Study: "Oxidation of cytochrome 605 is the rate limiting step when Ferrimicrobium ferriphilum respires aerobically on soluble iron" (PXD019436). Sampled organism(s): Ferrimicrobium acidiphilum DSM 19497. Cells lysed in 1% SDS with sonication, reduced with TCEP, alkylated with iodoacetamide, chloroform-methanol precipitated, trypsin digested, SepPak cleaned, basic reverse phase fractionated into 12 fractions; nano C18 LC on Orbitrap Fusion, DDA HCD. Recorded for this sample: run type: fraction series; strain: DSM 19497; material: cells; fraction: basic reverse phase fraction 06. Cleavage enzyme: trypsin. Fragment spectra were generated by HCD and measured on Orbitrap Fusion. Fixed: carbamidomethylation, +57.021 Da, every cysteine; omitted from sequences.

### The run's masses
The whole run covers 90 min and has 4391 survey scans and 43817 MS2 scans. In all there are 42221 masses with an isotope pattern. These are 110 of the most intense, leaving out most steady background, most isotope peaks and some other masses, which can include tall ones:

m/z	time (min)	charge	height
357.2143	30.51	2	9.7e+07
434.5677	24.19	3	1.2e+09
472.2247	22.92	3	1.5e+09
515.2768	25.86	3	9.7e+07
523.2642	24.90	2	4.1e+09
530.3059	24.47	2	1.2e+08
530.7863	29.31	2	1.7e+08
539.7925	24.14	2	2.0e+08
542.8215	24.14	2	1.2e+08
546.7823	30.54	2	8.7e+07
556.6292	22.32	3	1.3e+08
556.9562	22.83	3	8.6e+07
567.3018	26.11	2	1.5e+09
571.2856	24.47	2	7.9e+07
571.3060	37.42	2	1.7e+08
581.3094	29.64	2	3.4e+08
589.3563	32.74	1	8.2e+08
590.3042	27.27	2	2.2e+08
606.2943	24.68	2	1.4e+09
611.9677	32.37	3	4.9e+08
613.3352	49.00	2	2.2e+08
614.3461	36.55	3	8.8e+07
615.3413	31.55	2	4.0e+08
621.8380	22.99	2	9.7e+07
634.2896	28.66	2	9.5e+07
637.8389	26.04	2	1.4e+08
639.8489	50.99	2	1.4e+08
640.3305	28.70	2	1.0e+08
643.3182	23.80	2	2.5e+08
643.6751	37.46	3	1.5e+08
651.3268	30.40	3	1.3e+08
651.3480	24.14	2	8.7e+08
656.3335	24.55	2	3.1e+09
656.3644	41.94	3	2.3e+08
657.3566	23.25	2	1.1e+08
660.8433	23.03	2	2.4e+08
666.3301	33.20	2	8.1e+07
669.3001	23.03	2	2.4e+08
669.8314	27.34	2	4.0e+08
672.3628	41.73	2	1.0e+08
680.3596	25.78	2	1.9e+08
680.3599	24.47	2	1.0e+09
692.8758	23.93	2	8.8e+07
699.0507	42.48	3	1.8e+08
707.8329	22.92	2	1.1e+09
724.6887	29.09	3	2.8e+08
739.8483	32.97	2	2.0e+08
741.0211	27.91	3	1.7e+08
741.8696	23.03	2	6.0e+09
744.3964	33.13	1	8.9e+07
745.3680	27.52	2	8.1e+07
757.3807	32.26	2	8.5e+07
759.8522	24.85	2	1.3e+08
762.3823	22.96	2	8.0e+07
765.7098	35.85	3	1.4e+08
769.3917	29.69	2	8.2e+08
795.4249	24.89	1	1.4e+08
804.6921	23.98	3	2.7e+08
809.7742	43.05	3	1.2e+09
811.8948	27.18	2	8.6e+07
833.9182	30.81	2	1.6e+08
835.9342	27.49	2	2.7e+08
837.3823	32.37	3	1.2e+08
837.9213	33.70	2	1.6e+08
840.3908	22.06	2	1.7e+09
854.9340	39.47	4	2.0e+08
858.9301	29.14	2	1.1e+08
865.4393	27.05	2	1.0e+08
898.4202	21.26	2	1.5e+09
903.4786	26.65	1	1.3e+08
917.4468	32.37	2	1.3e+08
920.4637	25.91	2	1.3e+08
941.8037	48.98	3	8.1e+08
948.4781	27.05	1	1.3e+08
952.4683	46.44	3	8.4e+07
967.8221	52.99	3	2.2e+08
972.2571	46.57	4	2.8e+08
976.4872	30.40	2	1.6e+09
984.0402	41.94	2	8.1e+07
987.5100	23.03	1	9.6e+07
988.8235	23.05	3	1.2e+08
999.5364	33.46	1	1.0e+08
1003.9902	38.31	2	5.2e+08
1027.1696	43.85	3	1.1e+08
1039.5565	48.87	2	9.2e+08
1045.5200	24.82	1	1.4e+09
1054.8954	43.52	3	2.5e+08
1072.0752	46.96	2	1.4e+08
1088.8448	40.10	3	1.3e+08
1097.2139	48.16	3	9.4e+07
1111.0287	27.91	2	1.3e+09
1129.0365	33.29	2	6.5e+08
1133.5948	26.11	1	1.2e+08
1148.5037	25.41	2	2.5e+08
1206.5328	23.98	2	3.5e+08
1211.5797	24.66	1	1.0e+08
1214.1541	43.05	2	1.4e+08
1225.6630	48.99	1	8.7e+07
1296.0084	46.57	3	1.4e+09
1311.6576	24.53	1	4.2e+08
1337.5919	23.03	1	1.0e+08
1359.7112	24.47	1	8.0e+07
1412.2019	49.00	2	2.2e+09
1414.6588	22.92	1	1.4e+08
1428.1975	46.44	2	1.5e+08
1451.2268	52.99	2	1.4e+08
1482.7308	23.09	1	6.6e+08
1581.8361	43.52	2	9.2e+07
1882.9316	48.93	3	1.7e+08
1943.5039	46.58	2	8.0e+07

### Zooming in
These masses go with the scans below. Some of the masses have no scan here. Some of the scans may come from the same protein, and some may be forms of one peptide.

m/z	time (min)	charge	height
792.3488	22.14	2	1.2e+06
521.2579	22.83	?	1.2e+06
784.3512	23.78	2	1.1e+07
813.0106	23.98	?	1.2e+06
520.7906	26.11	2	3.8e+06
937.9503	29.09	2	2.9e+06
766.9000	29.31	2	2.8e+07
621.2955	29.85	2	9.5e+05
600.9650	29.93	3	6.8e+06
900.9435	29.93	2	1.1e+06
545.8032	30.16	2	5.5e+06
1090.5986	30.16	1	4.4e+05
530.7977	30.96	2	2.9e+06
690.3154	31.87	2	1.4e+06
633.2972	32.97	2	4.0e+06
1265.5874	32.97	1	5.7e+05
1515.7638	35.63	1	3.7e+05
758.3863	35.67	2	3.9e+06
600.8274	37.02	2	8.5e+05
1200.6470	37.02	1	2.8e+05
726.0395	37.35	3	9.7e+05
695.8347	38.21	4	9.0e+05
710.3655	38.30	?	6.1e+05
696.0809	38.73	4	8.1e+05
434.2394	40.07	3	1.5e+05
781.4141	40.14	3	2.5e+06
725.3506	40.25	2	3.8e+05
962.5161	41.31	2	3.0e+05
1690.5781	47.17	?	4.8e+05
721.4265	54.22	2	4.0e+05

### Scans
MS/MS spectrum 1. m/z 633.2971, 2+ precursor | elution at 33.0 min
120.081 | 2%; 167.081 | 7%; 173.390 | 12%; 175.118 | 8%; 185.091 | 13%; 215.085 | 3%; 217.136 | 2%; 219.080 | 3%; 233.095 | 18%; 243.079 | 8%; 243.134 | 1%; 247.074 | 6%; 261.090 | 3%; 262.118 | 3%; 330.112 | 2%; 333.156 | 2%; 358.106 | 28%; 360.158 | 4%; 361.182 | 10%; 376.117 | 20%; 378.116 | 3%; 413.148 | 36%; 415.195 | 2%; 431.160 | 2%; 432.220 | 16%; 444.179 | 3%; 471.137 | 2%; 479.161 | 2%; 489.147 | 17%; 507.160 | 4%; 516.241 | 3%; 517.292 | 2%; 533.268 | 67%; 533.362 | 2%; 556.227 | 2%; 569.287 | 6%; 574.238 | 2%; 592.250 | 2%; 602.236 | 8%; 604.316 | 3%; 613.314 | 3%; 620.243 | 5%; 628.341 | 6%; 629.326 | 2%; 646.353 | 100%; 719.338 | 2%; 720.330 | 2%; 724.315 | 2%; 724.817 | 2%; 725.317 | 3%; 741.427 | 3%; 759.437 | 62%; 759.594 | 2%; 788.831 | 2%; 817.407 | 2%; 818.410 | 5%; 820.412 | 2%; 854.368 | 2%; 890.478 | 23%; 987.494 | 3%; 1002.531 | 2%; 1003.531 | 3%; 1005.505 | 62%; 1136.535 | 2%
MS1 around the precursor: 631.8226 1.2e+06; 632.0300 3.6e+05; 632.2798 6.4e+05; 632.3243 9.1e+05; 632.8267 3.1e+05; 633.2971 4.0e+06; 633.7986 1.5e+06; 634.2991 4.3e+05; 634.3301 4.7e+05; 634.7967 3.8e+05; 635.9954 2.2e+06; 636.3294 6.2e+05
Ion assignments: 175.12 y1 +R, 361.18 y3 +GE, 432.22 y4 +A, 533.27 y5 +T, 646.35 y6 +L, 759.44 y7 +L, 890.48 y8 +M, 1005.51 y9 +D, 1136.54 y10 +M, 261.09 b2 +EM, 376.12 b3 +D, 507.16 b4 +M, 620.24 b5 +L, 415.20 y4-NH3, 516.24 y5-NH3, 628.34 y6-H2O, 629.33 y6-NH3, 741.43 y7-H2O, 987.49 y9-H2O, 243.08 b2-H2O, 358.11 b3-H2O, 489.15 b4-H2O, 602.24 b5-H2O, 233.10 a2, 479.16 a4, 592.25 a5, 219.08 internal MD-CO, 247.07 internal MD, 360.16 internal DML, 378.12 internal MDM
Best hit: EMDMLLTAGER (confident, 99%)

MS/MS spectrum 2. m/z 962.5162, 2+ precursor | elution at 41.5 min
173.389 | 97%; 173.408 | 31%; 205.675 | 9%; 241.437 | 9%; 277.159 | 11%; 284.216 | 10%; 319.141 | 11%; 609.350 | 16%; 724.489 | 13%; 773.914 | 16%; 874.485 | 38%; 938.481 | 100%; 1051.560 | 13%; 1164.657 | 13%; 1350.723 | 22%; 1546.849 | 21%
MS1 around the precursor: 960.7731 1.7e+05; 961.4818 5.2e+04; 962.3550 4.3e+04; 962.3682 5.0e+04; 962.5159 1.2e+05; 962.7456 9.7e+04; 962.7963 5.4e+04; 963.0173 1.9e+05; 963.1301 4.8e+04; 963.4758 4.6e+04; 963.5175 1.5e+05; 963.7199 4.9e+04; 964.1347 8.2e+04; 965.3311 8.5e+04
Ion assignments: 938.48 y8, 1051.56 y9 +L, 1164.66 y10 +L, 1350.72 y12 +GE, 1546.85 y14 +PV, 773.91 y14 2+, 277.16 b2 +IY, 874.49 y8-CH4SO
Best hit: IYTPVGELLPGM[Oxidation]SYLVR (fairly confident, 90%)

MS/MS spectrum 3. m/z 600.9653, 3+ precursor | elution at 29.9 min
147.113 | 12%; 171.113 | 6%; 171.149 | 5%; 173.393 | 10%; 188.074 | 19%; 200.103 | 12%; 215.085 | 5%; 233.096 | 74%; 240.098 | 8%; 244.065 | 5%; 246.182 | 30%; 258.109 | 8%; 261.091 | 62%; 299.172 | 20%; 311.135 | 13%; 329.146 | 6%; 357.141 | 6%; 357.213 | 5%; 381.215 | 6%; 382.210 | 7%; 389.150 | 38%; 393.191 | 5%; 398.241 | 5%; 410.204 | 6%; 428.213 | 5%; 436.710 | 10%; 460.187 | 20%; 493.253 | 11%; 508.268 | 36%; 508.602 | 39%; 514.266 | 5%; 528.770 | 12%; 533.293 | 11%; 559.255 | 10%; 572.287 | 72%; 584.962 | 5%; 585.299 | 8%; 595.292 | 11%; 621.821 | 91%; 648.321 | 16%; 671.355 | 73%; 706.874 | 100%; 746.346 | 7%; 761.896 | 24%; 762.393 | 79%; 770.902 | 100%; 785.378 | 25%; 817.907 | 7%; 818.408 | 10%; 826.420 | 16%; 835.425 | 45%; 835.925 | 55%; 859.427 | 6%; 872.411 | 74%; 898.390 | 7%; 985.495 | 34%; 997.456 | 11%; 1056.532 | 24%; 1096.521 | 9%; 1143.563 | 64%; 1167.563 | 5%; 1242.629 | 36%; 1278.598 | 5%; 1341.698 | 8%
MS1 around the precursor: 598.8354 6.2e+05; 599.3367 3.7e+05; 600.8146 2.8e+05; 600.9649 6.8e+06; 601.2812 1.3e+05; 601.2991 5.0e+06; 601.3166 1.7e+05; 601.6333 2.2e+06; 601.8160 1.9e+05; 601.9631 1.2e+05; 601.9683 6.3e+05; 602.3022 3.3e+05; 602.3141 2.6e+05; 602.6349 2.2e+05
Ion assignments: 147.11 y1 +K, 246.18 y2 +V, 533.29 y5 +ASE, 648.32 y6 +D, 785.38 y7 +H, 393.19 y7 2+, 872.41 y8 +S, 436.71 y8 2+, 985.50 y9 +I, 493.25 y9 2+, 1056.53 y10 +A, 528.77 y10 2+, 1143.56 y11 +S, 572.29 y11 2+, 1242.63 y12 +V, 621.82 y12 2+, 1341.70 y13 +V, 671.36 y13 2+, 706.87 y14 2+ +A, 770.90 y15 2+ +Q, 835.43 y16 2+ +E, 261.09 b2 +ME, 389.15 b3 +Q, 460.19 b4 +A, 559.26 b5 +V, 357.21 y3-H2O, 761.90 y15-H2O 2+, 762.39 y15-NH3 2+, 826.42 y16-H2O 2+, 233.10 a2, 595.29 precursor-NH3 3+, 171.11 internal AV, 200.10 internal QA, 240.10 internal EQ-H2O, 258.11 internal EQ, 299.17 internal QAV, 311.14 internal EQA-H2O, 329.15 internal EQA, 398.24 internal QAVV, 428.21 internal EQAV, 835.93 y16 2+ isotope
Best hit: MEQAVVSAISHDASEVK (confident, 99%)

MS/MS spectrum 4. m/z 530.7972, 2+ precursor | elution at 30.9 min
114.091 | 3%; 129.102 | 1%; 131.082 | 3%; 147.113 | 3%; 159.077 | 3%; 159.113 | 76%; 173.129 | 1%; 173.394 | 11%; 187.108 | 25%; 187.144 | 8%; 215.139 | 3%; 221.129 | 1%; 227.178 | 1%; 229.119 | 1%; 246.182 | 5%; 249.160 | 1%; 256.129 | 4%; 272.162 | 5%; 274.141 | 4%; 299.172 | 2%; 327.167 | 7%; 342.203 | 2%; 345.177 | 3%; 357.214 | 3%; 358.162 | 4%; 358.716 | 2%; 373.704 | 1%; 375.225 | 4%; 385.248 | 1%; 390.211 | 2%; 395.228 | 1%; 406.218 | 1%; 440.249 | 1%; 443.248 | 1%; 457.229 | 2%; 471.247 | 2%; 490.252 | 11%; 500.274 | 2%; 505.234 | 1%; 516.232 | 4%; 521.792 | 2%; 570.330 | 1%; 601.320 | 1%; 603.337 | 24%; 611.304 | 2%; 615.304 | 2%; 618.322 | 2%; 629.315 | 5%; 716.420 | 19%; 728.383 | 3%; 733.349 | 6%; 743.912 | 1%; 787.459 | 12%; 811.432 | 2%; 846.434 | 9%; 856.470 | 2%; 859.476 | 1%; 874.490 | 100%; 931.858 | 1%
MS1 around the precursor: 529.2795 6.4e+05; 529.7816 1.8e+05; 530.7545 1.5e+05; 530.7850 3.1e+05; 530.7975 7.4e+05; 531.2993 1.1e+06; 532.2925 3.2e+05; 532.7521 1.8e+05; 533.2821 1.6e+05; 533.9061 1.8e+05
Ion assignments: 147.11 y1 +K, 246.18 y2 +V, 375.23 y3 +Q[Deamidated], 490.25 y4 +D, 603.34 y5 +I, 716.42 y6 +I, 358.72 y6 2+, 787.46 y7 +A, 874.49 y8 +S, 187.11 b2 +SV, 274.14 b3 +S, 345.18 b4 +A, 129.10 y1-H2O, 357.21 y3-H2O, 256.13 b3-H2O, 327.17 b4-H2O, 440.25 b5-H2O, 159.11 a2, 521.79 precursor-H2O 2+, 131.08 internal SA-CO, 159.08 internal SA, 229.12 internal ID, 272.16 internal SAI, 342.20 internal IID, 358.16 internal IDQ[Deamidated], 385.25 internal SAII, 457.23 internal IDQ[Deamidated]V, 471.25 internal IIDQ[Deamidated]
Best hit: SVSAIIDQ[Deamidated]VK (confident, 99%)

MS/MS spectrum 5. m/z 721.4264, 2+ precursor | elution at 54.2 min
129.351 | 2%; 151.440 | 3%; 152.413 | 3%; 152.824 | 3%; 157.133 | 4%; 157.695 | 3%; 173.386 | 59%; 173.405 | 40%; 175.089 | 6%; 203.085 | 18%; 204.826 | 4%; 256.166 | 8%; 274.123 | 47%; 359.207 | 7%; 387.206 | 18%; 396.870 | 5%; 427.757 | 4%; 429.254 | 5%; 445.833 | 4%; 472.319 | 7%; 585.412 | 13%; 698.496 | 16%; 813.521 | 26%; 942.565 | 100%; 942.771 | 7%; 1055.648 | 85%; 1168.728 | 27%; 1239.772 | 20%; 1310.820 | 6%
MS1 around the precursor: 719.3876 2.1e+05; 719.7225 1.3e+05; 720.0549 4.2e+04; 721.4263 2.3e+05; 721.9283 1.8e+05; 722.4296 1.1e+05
Ion assignments: 472.32 y4, 585.41 y5 +L, 698.50 y6 +L, 813.52 y7 +D, 942.57 y8 +E, 1055.65 y9 +I, 1168.73 y10 +L, 1239.77 y11 +A, 1310.82 y12 +A, 203.09 b2 +MA, 274.12 b3 +A, 387.21 b4 +L, 175.09 a2, 256.17 internal AAL
Best hit: MAALIEDLLLLAR (confident, 99%)

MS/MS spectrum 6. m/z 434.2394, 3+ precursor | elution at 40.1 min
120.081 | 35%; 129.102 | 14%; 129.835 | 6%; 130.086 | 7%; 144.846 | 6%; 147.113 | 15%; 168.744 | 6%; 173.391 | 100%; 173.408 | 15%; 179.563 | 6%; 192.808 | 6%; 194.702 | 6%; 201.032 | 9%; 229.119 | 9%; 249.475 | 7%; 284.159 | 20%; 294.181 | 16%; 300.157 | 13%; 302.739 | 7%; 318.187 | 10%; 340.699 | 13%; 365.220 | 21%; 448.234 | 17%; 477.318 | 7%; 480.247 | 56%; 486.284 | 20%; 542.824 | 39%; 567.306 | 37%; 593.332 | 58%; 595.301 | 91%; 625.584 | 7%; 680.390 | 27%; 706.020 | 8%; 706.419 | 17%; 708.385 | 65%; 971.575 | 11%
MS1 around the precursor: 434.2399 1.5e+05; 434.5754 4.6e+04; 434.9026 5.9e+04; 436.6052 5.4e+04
Ion assignments: 147.11 y1 +K, 294.18 y2 +F, 365.22 y3 +A, 480.25 y4 +D, 593.33 y5 +L, 706.42 y6 +L, 448.23 b4, 595.30 b5 +F, 708.39 b6 +L, 129.10 y1-H2O, 130.09 y1-NH3, 567.31 a5, 680.39 a6, 229.12 internal LD, 300.16 internal LDA, 120.08 imm. F
Best hit: SRFGFLLDAFK (confident, 99%)

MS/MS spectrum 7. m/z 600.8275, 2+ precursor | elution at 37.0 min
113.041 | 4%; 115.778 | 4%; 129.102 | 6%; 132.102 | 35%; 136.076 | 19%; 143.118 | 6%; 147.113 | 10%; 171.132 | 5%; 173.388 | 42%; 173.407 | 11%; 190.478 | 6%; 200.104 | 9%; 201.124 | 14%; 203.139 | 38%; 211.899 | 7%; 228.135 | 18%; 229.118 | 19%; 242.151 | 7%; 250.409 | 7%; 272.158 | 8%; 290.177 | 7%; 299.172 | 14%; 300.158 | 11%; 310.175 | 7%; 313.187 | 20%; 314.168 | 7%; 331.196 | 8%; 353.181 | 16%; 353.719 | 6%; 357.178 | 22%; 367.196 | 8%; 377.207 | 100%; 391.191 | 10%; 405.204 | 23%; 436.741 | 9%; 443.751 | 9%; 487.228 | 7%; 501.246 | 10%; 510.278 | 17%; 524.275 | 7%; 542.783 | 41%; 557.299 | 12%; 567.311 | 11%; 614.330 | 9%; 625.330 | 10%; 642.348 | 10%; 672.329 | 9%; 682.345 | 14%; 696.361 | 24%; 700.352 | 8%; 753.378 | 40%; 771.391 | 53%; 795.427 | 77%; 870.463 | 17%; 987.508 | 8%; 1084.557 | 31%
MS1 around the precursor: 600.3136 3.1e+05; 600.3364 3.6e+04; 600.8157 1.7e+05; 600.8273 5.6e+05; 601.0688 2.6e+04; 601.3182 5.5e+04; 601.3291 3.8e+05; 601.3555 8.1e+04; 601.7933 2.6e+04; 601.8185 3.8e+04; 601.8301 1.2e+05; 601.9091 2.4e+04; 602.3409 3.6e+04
Ion assignments: 132.10 y1 +L, 203.14 y2 +A, 331.20 y3 +Q, 229.12 b2 +VE, 357.18 b3 +Q, 700.35 b6 +LET, 771.39 b7 +A, 870.46 b8 +V, 313.19 y3-H2O, 314.17 y3-NH3, 1084.56 y10-NH3, 682.35 b6-H2O, 753.38 b7-H2O, 201.12 a2, 299.17 internal AVQ
Best hit: VEQLETAVQAL (confident, 99%)

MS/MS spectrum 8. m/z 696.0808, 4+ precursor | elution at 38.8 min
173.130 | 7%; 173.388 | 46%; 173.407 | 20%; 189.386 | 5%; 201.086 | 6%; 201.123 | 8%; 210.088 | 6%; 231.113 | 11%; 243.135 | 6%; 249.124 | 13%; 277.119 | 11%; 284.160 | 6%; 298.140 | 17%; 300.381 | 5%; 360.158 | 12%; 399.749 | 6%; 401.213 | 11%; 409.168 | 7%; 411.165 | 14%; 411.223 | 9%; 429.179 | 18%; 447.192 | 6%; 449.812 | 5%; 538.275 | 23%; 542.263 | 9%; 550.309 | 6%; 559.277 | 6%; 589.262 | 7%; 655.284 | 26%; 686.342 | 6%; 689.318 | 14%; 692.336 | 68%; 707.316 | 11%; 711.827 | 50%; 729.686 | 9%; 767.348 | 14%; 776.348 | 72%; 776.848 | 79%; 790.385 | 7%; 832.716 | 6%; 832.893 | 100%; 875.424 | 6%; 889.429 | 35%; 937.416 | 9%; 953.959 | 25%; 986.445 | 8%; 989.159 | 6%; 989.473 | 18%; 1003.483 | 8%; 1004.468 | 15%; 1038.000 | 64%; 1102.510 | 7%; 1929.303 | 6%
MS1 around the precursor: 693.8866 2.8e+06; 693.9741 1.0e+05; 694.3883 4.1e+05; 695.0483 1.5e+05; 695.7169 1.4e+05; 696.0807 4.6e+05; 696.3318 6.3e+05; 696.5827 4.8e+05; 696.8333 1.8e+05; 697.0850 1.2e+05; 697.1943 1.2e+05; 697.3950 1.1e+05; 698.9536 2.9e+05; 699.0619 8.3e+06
Ion assignments: 401.21 y3 +PER, 538.28 y4 +H, 937.42 y7 +FHD, 655.28 y10 2+ +DQE, 711.83 y11 2+ +I, 776.35 y12 2+ +E, 832.89 y13 2+ +I, 889.43 y14 2+ +I, 953.96 y15 2+ +E, 989.47 y16 2+ +A, 1038.00 y17 2+ +P, 692.34 y17 3+, 1102.51 y18 2+ +E, 277.12 b2 +Q[Deamidated]F, 707.32 b6, 875.42 b8 +PA, 1004.47 b9 +E, 589.26 y9-NH3 2+, 767.35 y12-H2O 2+, 360.16 b3-H2O, 447.19 b4-H2O, 689.32 b6-H2O, 986.45 b9-H2O, 249.12 a2, 173.13 internal SL-CO, 201.09 internal AE, 201.12 internal SL, 243.14 internal LE, 298.14 internal EPA, 411.22 internal LEPA, 776.85 y12 2+ isotope
Best hit: Q[Deamidated]FTSLEPAEIIEIDQEFHDHPER (confident, 98%)

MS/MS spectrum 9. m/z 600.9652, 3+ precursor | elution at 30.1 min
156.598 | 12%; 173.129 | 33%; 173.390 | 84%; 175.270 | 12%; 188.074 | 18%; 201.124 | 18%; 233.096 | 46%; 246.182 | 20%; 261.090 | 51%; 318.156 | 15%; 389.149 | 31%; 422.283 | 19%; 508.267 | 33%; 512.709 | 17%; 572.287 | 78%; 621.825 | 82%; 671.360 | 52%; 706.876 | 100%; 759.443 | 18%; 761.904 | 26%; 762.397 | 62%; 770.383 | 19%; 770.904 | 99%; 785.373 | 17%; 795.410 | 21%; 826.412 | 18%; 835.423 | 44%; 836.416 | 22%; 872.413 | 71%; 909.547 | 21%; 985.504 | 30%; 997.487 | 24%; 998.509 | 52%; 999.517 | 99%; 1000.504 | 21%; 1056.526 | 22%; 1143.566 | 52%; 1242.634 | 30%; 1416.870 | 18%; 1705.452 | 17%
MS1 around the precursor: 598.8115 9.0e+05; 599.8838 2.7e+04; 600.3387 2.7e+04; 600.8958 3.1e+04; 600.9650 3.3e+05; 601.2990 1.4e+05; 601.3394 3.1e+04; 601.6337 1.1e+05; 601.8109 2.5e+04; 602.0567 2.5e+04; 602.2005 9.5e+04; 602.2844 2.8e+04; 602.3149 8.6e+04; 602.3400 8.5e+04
Same precursor as scan 3 and at about the same time. The peaks in common include that scan's y11, y11 2+, y12, y12 2+, y13 2+, y14 2+, y15 2+ and y16 2+.
Ion assignments: 246.18 y2 +VK, 785.37 y7, 872.41 y8 +S, 985.50 y9 +I, 1056.53 y10 +A, 1143.57 y11 +S, 572.29 y11 2+, 1242.63 y12 +V, 621.83 y12 2+, 671.36 y13 2+ +V, 706.88 y14 2+ +A, 770.90 y15 2+ +Q, 835.42 y16 2+ +E, 261.09 b2 +ME, 389.15 b3 +Q, 761.90 y15-H2O 2+, 762.40 y15-NH3 2+, 826.41 y16-H2O 2+, 998.51 b10-H2O, 233.10 a2, 173.13 internal IS-CO, 201.12 internal IS
Best hit: MEQAVVSAISHDASEVK (confident, 99%)

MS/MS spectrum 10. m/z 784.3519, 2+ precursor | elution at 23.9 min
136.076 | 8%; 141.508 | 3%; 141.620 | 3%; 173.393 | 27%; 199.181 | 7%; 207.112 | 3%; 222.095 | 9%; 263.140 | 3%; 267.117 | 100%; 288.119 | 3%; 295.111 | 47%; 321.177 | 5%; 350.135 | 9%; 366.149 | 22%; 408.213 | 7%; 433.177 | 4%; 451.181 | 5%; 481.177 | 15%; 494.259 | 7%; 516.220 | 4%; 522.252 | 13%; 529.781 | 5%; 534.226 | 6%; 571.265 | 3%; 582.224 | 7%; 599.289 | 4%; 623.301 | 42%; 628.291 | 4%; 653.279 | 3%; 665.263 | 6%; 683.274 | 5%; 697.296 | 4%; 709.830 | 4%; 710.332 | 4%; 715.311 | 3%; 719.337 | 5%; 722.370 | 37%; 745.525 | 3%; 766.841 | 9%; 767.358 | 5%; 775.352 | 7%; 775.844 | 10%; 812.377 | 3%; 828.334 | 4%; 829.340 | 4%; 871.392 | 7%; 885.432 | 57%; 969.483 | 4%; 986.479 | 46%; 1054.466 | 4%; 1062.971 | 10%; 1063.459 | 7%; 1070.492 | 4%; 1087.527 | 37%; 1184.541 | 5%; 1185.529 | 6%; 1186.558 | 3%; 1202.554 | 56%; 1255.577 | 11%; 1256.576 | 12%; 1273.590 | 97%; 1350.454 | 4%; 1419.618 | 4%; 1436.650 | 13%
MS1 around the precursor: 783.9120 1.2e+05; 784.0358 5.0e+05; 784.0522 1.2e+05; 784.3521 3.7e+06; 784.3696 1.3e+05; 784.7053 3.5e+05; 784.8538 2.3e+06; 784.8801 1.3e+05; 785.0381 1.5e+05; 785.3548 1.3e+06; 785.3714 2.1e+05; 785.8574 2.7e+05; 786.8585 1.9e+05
Ion assignments: 321.18 y3 +SSK, 408.21 y4 +S, 522.25 y5 +N, 623.30 y6 +T, 722.37 y7 +V, 885.43 y8 +Y, 986.48 y9 +T, 1087.53 y10 +T, 1202.55 y11 +D, 1273.59 y12 +A, 1436.65 y13 +Y, 295.11 b2 +MY, 366.15 b3 +A, 481.18 b4 +D, 582.22 b5 +T, 683.27 b6 +T, 1070.49 y10-NH3, 1184.54 y11-H2O, 1185.53 y11-NH3, 1255.58 y12-H2O, 1256.58 y12-NH3, 628.29 y12-H2O 2+, 1419.62 y13-NH3, 709.83 y13-H2O 2+, 665.26 b6-H2O, 267.12 a2, 775.35 precursor-H2O 2+, 775.84 precursor-NH3 2+, 263.14 internal YV, 288.12 internal ADT, 350.14 internal YAD, 451.18 internal YADT, 136.08 imm. Y, 710.33 y13-H2O 2+ isotope
Best hit: MYADTTYVTNSSSK (confident, 99%)

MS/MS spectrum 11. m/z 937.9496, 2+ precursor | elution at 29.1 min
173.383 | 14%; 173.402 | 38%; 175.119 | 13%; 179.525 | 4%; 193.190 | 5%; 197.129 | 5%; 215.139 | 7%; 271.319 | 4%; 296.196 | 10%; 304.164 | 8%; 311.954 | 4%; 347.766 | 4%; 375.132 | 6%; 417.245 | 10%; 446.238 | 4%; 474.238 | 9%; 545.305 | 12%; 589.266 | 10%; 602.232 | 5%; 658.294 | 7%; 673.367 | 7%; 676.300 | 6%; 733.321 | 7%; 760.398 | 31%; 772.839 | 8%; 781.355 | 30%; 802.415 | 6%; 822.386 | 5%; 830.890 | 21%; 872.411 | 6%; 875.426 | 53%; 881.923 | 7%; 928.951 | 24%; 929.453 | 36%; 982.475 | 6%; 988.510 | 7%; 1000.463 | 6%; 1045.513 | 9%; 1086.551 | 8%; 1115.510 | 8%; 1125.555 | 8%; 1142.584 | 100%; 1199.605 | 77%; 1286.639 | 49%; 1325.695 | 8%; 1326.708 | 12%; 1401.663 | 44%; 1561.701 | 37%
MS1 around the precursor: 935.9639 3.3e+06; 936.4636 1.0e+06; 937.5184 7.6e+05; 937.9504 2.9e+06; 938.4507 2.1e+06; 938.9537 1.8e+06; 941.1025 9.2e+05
Ion assignments: 175.12 y1 +R, 304.16 y2 +E, 417.25 y3 +L, 545.31 y4 +Q, 673.37 y5 +Q, 760.40 y6 +S, 875.43 y7 +D, 988.51 y8 +L, 1142.58 y10 +PG, 1199.61 y11 +G, 1286.64 y12 +S, 1401.66 y13 +D, 1561.70 y14 +C, 781.36 y14 2+, 830.89 y15 2+ +V, 215.14 b2 +LT, 474.24 b4 +VC, 589.27 b5 +D, 676.30 b6 +S, 733.32 b7 +G, 1115.51 b11, 1125.56 y10-NH3, 772.84 y14-NH3 2+, 872.41 y16-H2O 2+, 197.13 b2-H2O, 296.20 b3-H2O, 658.29 b6-H2O, 982.48 b10-H2O, 928.95 precursor-H2O 2+, 375.13 internal VCD, 929.45 precursor-H2O 2+ isotope
Best hit: LTVCDSGPGLDSQQLER (confident, 99%)

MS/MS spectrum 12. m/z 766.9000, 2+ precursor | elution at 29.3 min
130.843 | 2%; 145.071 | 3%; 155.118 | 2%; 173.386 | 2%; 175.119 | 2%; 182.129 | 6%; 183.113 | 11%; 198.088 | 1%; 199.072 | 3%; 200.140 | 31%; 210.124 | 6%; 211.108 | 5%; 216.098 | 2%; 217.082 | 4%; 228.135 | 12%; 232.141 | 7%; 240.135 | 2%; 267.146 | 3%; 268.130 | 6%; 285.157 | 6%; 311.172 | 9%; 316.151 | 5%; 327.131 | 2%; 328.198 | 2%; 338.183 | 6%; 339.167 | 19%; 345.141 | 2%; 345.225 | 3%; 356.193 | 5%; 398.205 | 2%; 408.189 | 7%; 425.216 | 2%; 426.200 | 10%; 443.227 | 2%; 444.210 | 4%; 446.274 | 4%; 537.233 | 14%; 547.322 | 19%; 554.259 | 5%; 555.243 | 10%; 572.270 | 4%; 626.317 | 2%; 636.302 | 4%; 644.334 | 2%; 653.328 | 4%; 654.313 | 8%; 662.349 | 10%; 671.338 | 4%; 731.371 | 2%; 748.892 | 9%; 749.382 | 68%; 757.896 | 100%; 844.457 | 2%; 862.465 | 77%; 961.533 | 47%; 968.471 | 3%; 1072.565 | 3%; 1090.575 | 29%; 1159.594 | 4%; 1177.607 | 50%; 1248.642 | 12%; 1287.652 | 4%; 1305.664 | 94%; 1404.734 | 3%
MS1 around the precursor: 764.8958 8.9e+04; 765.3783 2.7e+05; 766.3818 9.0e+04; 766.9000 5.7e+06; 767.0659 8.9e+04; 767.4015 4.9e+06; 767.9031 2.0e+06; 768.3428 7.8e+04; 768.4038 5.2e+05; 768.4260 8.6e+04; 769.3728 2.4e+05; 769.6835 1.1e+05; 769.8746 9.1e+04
Ion assignments: 175.12 y1 +R, 232.14 y2 +G, 345.23 y3 +I, 446.27 y4 +T, 547.32 y5 +T, 662.35 y6 +D, 749.38 y7 +S, 862.47 y8 +I, 961.53 y9 +V, 1090.58 y10 +E, 1177.61 y11 +S, 1248.64 y12 +A, 1305.66 y13 +G, 1404.73 y14 +V, 228.14 b2 +QV, 285.16 b3 +G, 356.19 b4 +A, 443.23 b5 +S, 572.27 b6 +E, 671.34 b7 +V, 328.20 y3-NH3, 644.33 y6-H2O, 731.37 y7-H2O, 844.46 y8-H2O, 1072.57 y10-H2O, 1159.59 y11-H2O, 1287.65 y13-H2O, 210.12 b2-H2O, 211.11 b2-NH3, 267.15 b3-H2O, 268.13 b3-NH3, 338.18 b4-H2O, 339.17 b4-NH3, 425.22 b5-H2O, 426.20 b5-NH3, 554.26 b6-H2O, 555.24 b6-NH3, 654.31 b7-NH3, 968.47 b10-H2O, 200.14 a2, 757.90 precursor-H2O 2+, 198.09 internal GAS-H2O, 199.07 internal SE-H2O, 216.10 internal GAS, 217.08 internal SE, 316.15 internal SEV, 345.14 internal GASE
Best hit: QVGASEVISDTTIGR (confident, 99%)

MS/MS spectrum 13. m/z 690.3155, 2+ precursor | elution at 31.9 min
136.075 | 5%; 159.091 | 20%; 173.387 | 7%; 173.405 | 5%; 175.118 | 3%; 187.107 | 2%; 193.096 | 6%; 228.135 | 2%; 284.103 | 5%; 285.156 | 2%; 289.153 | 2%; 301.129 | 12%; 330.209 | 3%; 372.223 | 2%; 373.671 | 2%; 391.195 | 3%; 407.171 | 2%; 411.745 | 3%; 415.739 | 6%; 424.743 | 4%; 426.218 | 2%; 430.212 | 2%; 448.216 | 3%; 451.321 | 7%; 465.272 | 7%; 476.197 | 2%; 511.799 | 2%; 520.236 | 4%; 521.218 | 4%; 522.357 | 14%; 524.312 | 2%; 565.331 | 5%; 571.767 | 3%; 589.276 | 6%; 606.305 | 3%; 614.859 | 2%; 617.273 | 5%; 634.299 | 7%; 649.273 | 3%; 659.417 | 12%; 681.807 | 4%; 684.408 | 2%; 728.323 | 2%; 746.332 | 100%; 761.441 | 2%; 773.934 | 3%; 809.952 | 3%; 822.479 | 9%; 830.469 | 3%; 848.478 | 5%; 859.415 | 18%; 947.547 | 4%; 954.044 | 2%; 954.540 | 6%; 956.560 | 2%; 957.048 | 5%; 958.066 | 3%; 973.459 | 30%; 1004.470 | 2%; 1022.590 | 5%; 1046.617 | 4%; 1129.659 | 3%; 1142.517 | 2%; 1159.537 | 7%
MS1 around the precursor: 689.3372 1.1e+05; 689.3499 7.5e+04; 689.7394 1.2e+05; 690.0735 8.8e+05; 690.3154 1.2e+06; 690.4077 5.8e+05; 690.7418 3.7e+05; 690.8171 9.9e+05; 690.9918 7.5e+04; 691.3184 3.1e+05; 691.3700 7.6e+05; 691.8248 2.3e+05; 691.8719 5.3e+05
Ion assignments: 175.12 y1 +R, 391.20 y3 +SE, 520.24 y4 +E, 649.27 y5 +E, 746.33 y6 +P, 373.67 y6 2+, 859.42 y7 +L, 430.21 y7 2+, 973.46 y8 +N, 1159.54 y9 +W, 407.17 b3 +GYW, 521.22 b4 +N, 634.30 b5 +L, 728.32 y6-H2O, 1142.52 y9-NH3, 617.27 b5-NH3, 193.10 a2, 606.31 a5, 681.81 precursor-NH3 2+, 228.14 internal NL, 301.13 internal WN, 136.08 imm. Y, 159.09 imm. W
Best hit: GYWNLPEESER (confident, 99%)

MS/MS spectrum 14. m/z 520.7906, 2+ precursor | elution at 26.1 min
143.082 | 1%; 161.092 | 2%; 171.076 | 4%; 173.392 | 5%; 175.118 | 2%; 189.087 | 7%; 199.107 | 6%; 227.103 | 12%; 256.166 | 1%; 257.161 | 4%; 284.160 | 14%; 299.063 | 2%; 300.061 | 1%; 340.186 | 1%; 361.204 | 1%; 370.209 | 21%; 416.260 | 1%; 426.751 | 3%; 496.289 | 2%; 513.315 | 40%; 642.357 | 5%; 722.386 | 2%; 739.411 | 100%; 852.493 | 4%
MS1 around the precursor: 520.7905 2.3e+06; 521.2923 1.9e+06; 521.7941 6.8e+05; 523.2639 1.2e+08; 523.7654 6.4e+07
Ion assignments: 175.12 y1 +R, 416.26 y4 +AGL, 513.32 y5 +P, 257.16 y5 2+, 642.36 y6 +E, 739.41 y7 +P, 370.21 y7 2+, 852.49 y8 +I, 426.75 y8 2+, 189.09 b2 +ST, 496.29 y5-NH3, 722.39 y7-NH3, 361.20 y7-H2O 2+, 171.08 b2-H2O, 284.16 b3-H2O, 161.09 a2, 199.11 internal PE-CO, 227.10 internal PE, 340.19 internal IPE
Best hit: STIPEPAGLR (confident, 99%)

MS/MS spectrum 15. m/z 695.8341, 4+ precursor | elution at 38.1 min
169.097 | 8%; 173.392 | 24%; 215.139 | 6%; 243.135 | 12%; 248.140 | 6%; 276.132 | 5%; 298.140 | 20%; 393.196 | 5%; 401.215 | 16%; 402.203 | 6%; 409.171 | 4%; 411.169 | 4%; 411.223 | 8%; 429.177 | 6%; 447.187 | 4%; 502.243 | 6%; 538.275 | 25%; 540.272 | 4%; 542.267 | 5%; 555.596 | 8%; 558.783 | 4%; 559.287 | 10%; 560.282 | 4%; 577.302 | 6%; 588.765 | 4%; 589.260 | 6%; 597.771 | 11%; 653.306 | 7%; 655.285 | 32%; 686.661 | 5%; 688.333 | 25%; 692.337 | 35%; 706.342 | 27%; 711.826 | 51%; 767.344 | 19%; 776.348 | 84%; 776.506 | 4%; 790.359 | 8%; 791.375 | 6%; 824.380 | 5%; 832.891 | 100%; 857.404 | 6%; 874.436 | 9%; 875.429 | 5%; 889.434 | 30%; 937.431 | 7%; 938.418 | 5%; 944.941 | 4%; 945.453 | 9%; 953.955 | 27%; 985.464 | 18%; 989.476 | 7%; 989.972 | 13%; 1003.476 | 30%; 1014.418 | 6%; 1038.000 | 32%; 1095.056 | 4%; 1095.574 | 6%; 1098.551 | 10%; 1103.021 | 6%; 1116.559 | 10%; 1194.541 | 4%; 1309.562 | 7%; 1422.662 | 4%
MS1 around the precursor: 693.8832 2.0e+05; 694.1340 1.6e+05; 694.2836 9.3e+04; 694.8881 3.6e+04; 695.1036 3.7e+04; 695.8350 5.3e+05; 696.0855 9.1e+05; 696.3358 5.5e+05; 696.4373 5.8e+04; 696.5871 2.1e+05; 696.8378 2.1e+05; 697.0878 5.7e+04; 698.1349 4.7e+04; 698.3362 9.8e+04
Compared with scan 8, this peptide measures about 0.99 Da lighter. Recurring here: that scan's y11 2+, y12 2+, y13 2+, y14 2+, y15 2+, y16 2+, y17 2+ and y17 3+. Moved by the same mass: that scan's b2 to 276.13, b6 to 706.34, b8 to 874.44, b9 to 1003.48.
Ion assignments: 401.22 y3 +PER, 538.28 y4 +H, 653.31 y5 +D, 790.36 y6 +H, 937.43 y7 +F, 1194.54 y9 +QE, 597.77 y9 2+, 1309.56 y10 +D, 655.29 y10 2+, 711.83 y11 2+ +I, 776.35 y12 2+ +E, 832.89 y13 2+ +I, 555.60 y13 3+, 889.43 y14 2+ +I, 953.96 y15 2+ +E, 989.48 y16 2+ +A, 1038.00 y17 2+ +P, 692.34 y17 3+, 276.13 b2 +QF, 577.30 b5 +TSL, 706.34 b6 +E, 874.44 b8 +PA, 1003.48 b9 +E, 1116.56 b10 +I, 588.77 y9-H2O 2+, 589.26 y9-NH3 2+, 767.34 y12-H2O 2+, 824.38 y13-NH3 2+, 944.94 y15-H2O 2+, 447.19 b4-NH3, 559.29 b5-H2O, 688.33 b6-H2O, 857.40 b8-NH3, 985.46 b9-H2O, 1098.55 b10-H2O, 248.14 a2, 169.10 internal PA, 215.14 internal LE-CO, 243.14 internal LE, 298.14 internal EPA, 411.22 internal LEPA, 989.97 y16 2+ isotope
Best hit: QFTSLEPAEIIEIDQEFHDHPER (confident, 99%)

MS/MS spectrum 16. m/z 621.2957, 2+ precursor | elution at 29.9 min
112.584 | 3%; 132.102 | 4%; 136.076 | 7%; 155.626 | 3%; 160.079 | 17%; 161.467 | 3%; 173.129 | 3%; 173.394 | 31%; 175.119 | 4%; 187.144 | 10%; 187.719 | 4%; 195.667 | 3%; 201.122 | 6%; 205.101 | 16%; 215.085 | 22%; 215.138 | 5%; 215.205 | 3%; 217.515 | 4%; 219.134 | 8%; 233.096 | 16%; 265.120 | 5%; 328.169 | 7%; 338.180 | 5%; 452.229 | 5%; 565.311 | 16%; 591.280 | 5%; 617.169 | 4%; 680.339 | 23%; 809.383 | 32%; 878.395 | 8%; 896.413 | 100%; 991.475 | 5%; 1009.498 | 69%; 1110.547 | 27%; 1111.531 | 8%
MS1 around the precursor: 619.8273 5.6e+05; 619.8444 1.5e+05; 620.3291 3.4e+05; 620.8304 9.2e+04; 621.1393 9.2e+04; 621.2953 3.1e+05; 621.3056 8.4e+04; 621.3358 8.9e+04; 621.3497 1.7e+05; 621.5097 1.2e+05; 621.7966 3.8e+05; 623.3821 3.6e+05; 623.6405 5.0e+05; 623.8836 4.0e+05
Ion assignments: 175.12 y1 +R, 338.18 y2 +Y, 452.23 y3 +N, 565.31 y4 +L, 680.34 y5 +D, 809.38 y6 +E, 896.41 y7 +S, 1009.50 y8 +L, 1110.55 y9 +T, 233.10 b2 +MT, 878.40 y7-H2O, 215.09 b2-H2O, 328.17 b3-H2O, 205.10 a2, 173.13 internal LS-CO, 187.14 internal TL-CO, 201.12 internal LS, 215.14 internal TL, 136.08 imm. Y
Best hit: MTLSEDLNYR (confident, 99%)

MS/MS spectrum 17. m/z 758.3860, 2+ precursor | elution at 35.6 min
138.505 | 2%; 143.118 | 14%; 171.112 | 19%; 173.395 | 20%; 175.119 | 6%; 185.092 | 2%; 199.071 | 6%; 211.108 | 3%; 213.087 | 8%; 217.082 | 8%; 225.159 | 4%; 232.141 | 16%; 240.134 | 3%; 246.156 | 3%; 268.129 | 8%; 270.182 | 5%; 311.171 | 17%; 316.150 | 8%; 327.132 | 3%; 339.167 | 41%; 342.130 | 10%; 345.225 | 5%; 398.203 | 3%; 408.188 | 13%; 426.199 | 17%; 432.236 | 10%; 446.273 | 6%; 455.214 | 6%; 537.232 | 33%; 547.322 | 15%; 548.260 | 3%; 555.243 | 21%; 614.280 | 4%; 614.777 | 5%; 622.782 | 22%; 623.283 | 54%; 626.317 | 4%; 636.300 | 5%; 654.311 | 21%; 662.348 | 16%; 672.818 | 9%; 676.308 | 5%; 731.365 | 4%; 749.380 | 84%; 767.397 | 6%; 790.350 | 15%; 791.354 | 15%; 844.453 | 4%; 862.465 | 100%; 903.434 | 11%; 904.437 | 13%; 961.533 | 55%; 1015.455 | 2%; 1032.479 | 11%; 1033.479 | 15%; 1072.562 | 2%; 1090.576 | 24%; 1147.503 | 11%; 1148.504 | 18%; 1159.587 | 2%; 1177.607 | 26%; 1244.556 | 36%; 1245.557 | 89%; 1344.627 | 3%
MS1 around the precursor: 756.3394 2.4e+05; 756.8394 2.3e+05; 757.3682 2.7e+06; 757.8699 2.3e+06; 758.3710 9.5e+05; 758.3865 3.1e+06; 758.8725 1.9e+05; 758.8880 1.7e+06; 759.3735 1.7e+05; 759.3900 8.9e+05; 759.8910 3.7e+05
Against scan 12, the neutral mass is about 17.03 Da lighter. The peaks in common include that scan's y4, y5, y6, y7, y8, y9, y10 and y11. Moved by the same mass: scan 12's b2 to 211.11, b3 to 268.13, b4 to 339.17, b5 to 426.20, b6 to 555.24.
Ion assignments: 175.12 y1 +R, 232.14 y2 +G, 345.23 y3 +I, 446.27 y4 +T, 547.32 y5 +T, 662.35 y6 +D, 749.38 y7 +S, 862.47 y8 +I, 961.53 y9 +V, 1090.58 y10 +E, 1177.61 y11 +S, 211.11 b2 +[Gln->pyro-Glu]-QV, 268.13 b3 +G, 339.17 b4 +A, 426.20 b5 +S, 555.24 b6 +E, 654.31 b7 +V, 767.40 b8 +I, 731.37 y7-H2O, 844.45 y8-H2O, 1072.56 y10-H2O, 1159.59 y11-H2O, 408.19 b5-H2O, 537.23 b6-H2O, 636.30 b7-H2O, 240.13 a3, 311.17 a4, 398.20 a5, 626.32 a7, 199.07 internal SE-H2O, 217.08 internal SE, 316.15 internal SEV
Best hit: [Gln->pyro-Glu]-QVGASEVISDTTIGR (confident, 99%)
Probable second peptide in the scan: GIVPDELNEDWAR (2+, m/z 757.37): 171.11 b2, 246.16 y2, 270.18 b3, 432.24 y3, 676.31 y5, 790.35 y6, 903.43 y7, 1032.48 y8, 1147.50 y9, 1244.56 y10

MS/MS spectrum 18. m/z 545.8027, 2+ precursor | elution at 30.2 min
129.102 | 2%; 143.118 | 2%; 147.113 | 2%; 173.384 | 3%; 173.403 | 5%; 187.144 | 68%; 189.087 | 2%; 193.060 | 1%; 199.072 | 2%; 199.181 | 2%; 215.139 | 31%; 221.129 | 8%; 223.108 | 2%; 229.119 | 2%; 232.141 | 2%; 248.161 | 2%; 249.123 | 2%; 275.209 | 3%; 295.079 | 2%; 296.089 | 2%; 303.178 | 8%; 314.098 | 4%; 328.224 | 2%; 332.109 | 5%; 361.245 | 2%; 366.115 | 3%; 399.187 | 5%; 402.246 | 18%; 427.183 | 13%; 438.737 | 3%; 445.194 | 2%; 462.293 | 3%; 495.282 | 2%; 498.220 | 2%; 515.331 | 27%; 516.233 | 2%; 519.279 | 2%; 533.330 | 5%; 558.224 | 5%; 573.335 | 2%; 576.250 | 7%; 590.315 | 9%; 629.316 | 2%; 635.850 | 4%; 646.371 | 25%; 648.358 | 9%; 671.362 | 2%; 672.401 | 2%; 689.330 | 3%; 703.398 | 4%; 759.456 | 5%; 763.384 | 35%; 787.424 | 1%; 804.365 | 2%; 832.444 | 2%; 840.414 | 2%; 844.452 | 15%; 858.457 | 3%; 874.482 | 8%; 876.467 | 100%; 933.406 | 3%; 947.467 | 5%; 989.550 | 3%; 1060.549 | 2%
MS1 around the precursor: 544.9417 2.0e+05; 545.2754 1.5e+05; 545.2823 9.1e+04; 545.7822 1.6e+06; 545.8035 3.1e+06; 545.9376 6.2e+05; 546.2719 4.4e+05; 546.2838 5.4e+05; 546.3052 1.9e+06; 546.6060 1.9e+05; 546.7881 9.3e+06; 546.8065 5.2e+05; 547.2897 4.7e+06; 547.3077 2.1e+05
Ion assignments: 147.11 y1 +K, 248.16 y2 +T, 361.25 y3 +L, 462.29 y4 +T, 533.33 y5 +A, 648.36 y6 +D, 763.38 y7 +D, 876.47 y8 +L, 438.74 y8 2+, 989.55 y9 +L, 495.28 y9 2+, 215.14 b2 +TL, 328.22 b3 +L, 629.32 b6 +DDA, 129.10 y1-H2O, 858.46 y8-H2O, 187.14 a2, 229.12 internal LD
Best hit: TLLDDATLTK (confident, 99%)
Probable second peptide in the scan: M[Oxidation]M[Oxidation]APILDEIAEDKK (3+, m/z 545.94): 275.21 y2, 295.08 b2, 366.12 b3, 519.28 y4, 576.25 b5, 590.32 y5, 703.40 y6, 804.37 b7, 832.44 y7, 933.41 b8, 947.47 y8, 1060.55 y9

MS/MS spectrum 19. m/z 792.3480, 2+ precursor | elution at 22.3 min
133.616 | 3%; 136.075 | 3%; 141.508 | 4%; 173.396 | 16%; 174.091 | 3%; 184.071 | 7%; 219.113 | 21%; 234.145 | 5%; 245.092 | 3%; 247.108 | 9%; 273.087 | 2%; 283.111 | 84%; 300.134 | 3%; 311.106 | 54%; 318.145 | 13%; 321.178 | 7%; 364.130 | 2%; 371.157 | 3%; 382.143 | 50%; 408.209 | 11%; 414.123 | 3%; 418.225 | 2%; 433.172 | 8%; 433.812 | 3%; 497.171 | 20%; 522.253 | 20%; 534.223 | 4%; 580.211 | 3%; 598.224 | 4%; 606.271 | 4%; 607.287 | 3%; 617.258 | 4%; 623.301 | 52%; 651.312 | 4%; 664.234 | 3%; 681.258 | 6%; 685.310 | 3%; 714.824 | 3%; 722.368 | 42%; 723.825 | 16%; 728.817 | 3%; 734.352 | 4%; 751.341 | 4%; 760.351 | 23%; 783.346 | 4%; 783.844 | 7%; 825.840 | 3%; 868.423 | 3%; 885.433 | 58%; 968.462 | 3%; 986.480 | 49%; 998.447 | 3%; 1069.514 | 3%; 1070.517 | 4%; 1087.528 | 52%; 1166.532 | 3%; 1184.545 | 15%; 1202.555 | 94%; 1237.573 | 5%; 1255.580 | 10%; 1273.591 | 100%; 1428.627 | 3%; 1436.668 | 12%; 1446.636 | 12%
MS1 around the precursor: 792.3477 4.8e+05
Relative to scan 10, this peptide measures about 15.99 Da heavier. Shared peaks include scan 10's y6, y7, y8, y9, y10, y11, y12 and y13. Shifted by that mass: that scan's b2 to 311.11, b3 to 382.14, b4 to 497.17, b5 to 598.22.
Ion assignments: 234.15 y2 +SK, 321.18 y3 +S, 408.21 y4 +S, 522.25 y5 +N, 623.30 y6 +T, 722.37 y7 +V, 885.43 y8 +Y, 986.48 y9 +T, 1087.53 y10 +T, 1202.56 y11 +D, 1273.59 y12 +A, 1436.67 y13 +Y, 311.11 b2 +M[Oxidation]Y, 382.14 b3 +A, 497.17 b4 +D, 598.22 b5 +T, 606.27 y6-NH3, 968.46 y9-H2O, 1069.51 y10-H2O, 1184.55 y11-H2O, 1255.58 y12-H2O, 247.11 b2-CH4SO, 318.15 b3-CH4SO, 364.13 b3-H2O, 433.17 b4-CH4SO, 534.22 b5-CH4SO, 580.21 b5-H2O, 681.26 b6-H2O, 998.45 b9-CH4SO, 283.11 a2, 760.35 precursor-CH4SO 2+, 783.35 precursor-H2O 2+, 136.08 imm. Y, 783.84 precursor-H2O 2+ isotope
Best hit: M[Oxidation]YADTTYVTNSSSK (confident, 99%)

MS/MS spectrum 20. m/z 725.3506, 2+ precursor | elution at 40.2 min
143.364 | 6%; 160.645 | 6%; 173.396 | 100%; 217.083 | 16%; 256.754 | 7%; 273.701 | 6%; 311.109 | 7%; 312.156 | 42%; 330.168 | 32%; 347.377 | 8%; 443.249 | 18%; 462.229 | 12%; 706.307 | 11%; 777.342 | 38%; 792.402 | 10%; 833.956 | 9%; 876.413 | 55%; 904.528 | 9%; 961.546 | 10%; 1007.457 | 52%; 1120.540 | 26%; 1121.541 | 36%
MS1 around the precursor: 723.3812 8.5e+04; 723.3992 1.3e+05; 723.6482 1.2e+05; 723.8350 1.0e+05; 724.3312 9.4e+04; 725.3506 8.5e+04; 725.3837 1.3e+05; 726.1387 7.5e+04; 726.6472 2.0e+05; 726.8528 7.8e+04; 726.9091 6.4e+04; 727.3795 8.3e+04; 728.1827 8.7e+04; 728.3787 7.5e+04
Ion assignments: 462.23 y3 +WEK, 706.31 y5 +DE, 777.34 y6 +A, 876.41 y7 +V, 1007.46 y8 +M, 1120.54 y9 +L, 217.08 b2 +DT, 330.17 b3 +I, 443.25 b4 +L, 312.16 b3-H2O
Best hit: DTILMVADEWEK (confident, 99%)

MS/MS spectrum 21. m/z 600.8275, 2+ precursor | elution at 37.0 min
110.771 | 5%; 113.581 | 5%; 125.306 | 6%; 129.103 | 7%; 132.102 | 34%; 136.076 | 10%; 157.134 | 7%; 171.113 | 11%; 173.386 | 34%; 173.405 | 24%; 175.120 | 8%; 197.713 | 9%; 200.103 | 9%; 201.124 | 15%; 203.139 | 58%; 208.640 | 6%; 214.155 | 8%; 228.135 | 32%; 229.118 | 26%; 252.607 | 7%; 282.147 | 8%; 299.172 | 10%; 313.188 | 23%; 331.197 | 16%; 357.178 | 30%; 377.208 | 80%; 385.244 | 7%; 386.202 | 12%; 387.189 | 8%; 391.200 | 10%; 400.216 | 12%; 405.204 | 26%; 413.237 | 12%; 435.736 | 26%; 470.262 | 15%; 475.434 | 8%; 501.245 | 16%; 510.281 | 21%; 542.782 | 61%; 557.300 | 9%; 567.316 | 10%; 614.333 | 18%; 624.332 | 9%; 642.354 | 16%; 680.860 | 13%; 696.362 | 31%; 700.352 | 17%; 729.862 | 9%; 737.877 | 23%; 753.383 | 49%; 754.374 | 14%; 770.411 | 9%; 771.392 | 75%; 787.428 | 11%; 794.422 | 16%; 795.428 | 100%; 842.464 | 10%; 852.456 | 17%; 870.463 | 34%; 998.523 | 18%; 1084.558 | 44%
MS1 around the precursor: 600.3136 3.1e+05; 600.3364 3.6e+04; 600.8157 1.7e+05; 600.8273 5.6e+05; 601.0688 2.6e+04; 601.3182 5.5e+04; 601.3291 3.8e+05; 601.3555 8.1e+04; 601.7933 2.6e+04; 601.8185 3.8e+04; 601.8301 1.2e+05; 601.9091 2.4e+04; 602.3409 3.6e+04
The same precursor as scan 7 and at about the same time. Shared peaks include that scan's b2, b3, b6, b7, b8, y1, y2 and y3.
Ion assignments: 132.10 y1 +L, 203.14 y2 +A, 331.20 y3 +Q, 229.12 b2 +VE, 357.18 b3 +Q, 470.26 b4 +L, 700.35 b6 +ET, 771.39 b7 +A, 870.46 b8 +V, 998.52 b9 +Q, 313.19 y3-H2O, 413.24 y4-NH3, 1084.56 y10-NH3, 753.38 b7-H2O, 852.46 b8-H2O, 201.12 a2, 842.46 a8, 299.17 internal AVQ
Best hit: VEQLETAVQAL (confident, 99%)

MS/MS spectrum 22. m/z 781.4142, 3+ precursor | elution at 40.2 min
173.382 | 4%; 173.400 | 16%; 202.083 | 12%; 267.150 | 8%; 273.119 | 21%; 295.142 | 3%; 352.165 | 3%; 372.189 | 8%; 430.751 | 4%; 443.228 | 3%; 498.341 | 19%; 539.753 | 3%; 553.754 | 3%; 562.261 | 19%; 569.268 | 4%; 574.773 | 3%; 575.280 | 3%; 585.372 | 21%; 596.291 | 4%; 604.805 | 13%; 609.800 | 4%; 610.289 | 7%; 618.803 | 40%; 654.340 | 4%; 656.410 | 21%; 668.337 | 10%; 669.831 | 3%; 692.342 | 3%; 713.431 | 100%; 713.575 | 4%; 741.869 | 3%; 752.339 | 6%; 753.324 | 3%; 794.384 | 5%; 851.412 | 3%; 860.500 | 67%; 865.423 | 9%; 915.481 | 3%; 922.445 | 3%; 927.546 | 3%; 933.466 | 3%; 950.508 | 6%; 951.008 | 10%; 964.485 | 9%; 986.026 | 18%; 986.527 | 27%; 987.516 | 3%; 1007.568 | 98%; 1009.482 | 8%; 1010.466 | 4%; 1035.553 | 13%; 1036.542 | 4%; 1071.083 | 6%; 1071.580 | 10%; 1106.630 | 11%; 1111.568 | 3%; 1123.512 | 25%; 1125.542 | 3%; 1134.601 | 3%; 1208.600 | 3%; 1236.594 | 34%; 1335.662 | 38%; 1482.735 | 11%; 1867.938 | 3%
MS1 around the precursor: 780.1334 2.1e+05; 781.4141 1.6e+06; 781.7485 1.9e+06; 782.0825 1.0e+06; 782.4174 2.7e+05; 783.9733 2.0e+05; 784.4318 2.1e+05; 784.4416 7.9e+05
Ion assignments: 498.34 y4, 585.37 y5 +S, 656.41 y6 +A, 713.43 y7 +G, 860.50 y8 +F, 430.75 y8 2+, 1007.57 y9 +F, 1106.63 y10 +V, 950.51 y18 2+, 986.03 y19 2+ +A, 1035.55 y20 2+ +V, 1071.08 y21 2+ +A, 202.08 b2 +SN, 273.12 b3 +A, 372.19 b4 +V, 443.23 b5 +A, 1123.51 b12, 562.26 b12 2+, 1236.59 b13 +L, 618.80 b13 2+, 1335.66 b14 +V, 668.34 b14 2+, 1482.74 b15 +F, 741.87 b15 2+, 609.80 b13-H2O 2+, 610.29 b13-NH3 2+, 1208.60 a13, 267.15 internal FF-CO, 295.14 internal FF, 352.17 internal FFG, 951.01 y18 2+ isotope, 986.53 y19 2+ isotope, 1071.58 y21 2+ isotope
Best hit: SNAVAASDHGVNLVFFGASPILR (confident, 99%)

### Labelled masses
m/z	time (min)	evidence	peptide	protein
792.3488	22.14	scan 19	M[Oxidation]YADTTYVTNSSSK	N,N-dimethylformamidase beta subunit-like C-terminal domain-containing protein (A0A0D8FRJ6)
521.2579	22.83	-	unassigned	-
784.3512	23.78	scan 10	MYADTTYVTNSSSK	N,N-dimethylformamidase beta subunit-like C-terminal domain-containing protein (A0A0D8FRJ6)
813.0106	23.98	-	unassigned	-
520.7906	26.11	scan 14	STIPEPAGLR	aspS
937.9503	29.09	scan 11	LTVCDSGPGLDSQQLER	tcrY
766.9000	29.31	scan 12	QVGASEVISDTTIGR	ask
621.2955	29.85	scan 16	MTLSEDLNYR	tyrS1
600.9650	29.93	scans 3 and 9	MEQAVVSAISHDASEVK	ask
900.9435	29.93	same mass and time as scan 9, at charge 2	MEQAVVSAISHDASEVK	ask
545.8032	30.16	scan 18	TLLDDATLTK	tyrS1
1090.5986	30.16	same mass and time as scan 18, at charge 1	TLLDDATLTK	tyrS1
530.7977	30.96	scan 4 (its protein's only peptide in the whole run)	SVSAIIDQ[Deamidated]VK	ulaF (rests on one peptide)
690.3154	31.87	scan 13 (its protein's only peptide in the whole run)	GYWNLPEESER	lcfB3 (rests on one peptide)
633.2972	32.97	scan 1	EMDMLLTAGER	ask
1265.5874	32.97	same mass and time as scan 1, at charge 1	EMDMLLTAGER	ask
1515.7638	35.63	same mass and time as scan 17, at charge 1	[Gln->pyro-Glu]-QVGASEVISDTTIGR	ask
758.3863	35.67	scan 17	[Gln->pyro-Glu]-QVGASEVISDTTIGR	ask
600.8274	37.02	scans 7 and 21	VEQLETAVQAL	ask
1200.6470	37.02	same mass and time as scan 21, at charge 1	VEQLETAVQAL	ask
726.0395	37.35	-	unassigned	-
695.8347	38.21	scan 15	QFTSLEPAEIIEIDQEFHDHPER	tyrS1
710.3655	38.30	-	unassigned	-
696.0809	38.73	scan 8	Q[Deamidated]FTSLEPAEIIEIDQEFHDHPER	tyrS1
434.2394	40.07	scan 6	SRFGFLLDAFK	aspS
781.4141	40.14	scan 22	SNAVAASDHGVNLVFFGASPILR	N,N-dimethylformamidase beta subunit-like C-terminal domain-containing protein (A0A0D8FRJ6)
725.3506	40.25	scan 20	DTILMVADEWEK	aspS
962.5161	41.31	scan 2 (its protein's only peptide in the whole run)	IYTPVGELLPGM[Oxidation]SYLVR	rocA2 (rests on one peptide)
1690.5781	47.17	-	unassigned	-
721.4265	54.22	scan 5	MAALIEDLLLLAR	tcrY

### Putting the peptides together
- Scans 1, 3, 7, 9, 12, 17 and 21: 4 peptides of Aspartokinase (ask, A0A0D8FUD5). These scans cover residues 53-63, 235-251, 315-329 and 374-384 of its 390 residues.
- Scans 5 and 11: 2 peptides of histidine kinase (tcrY, A0A0D8FYA4). These scans cover residues 302-314 and 431-447 of its 545 residues.
- Scans 6, 14 and 20: 3 peptides of Aspartate--tRNA(Asp/Asn) ligase (aspS, A0A0D8FR63). These scans cover residues 8-17, 391-402 and 512-522 of its 589 residues.
- Scans 8, 15, 16 and 18: 3 peptides of Tyrosine--tRNA ligase (tyrS1, A0A0D8FRA5). These scans cover residues 1-10, 86-95 and 267-289 of its 426 residues.
- Scans 10, 19 and 22: 2 peptides of N,N-dimethylformamidase beta subunit-like C-terminal domain-containing protein (FEAC_25180, A0A0D8FRJ6). These scans cover residues 320-342 and 468-481 of its 542 residues.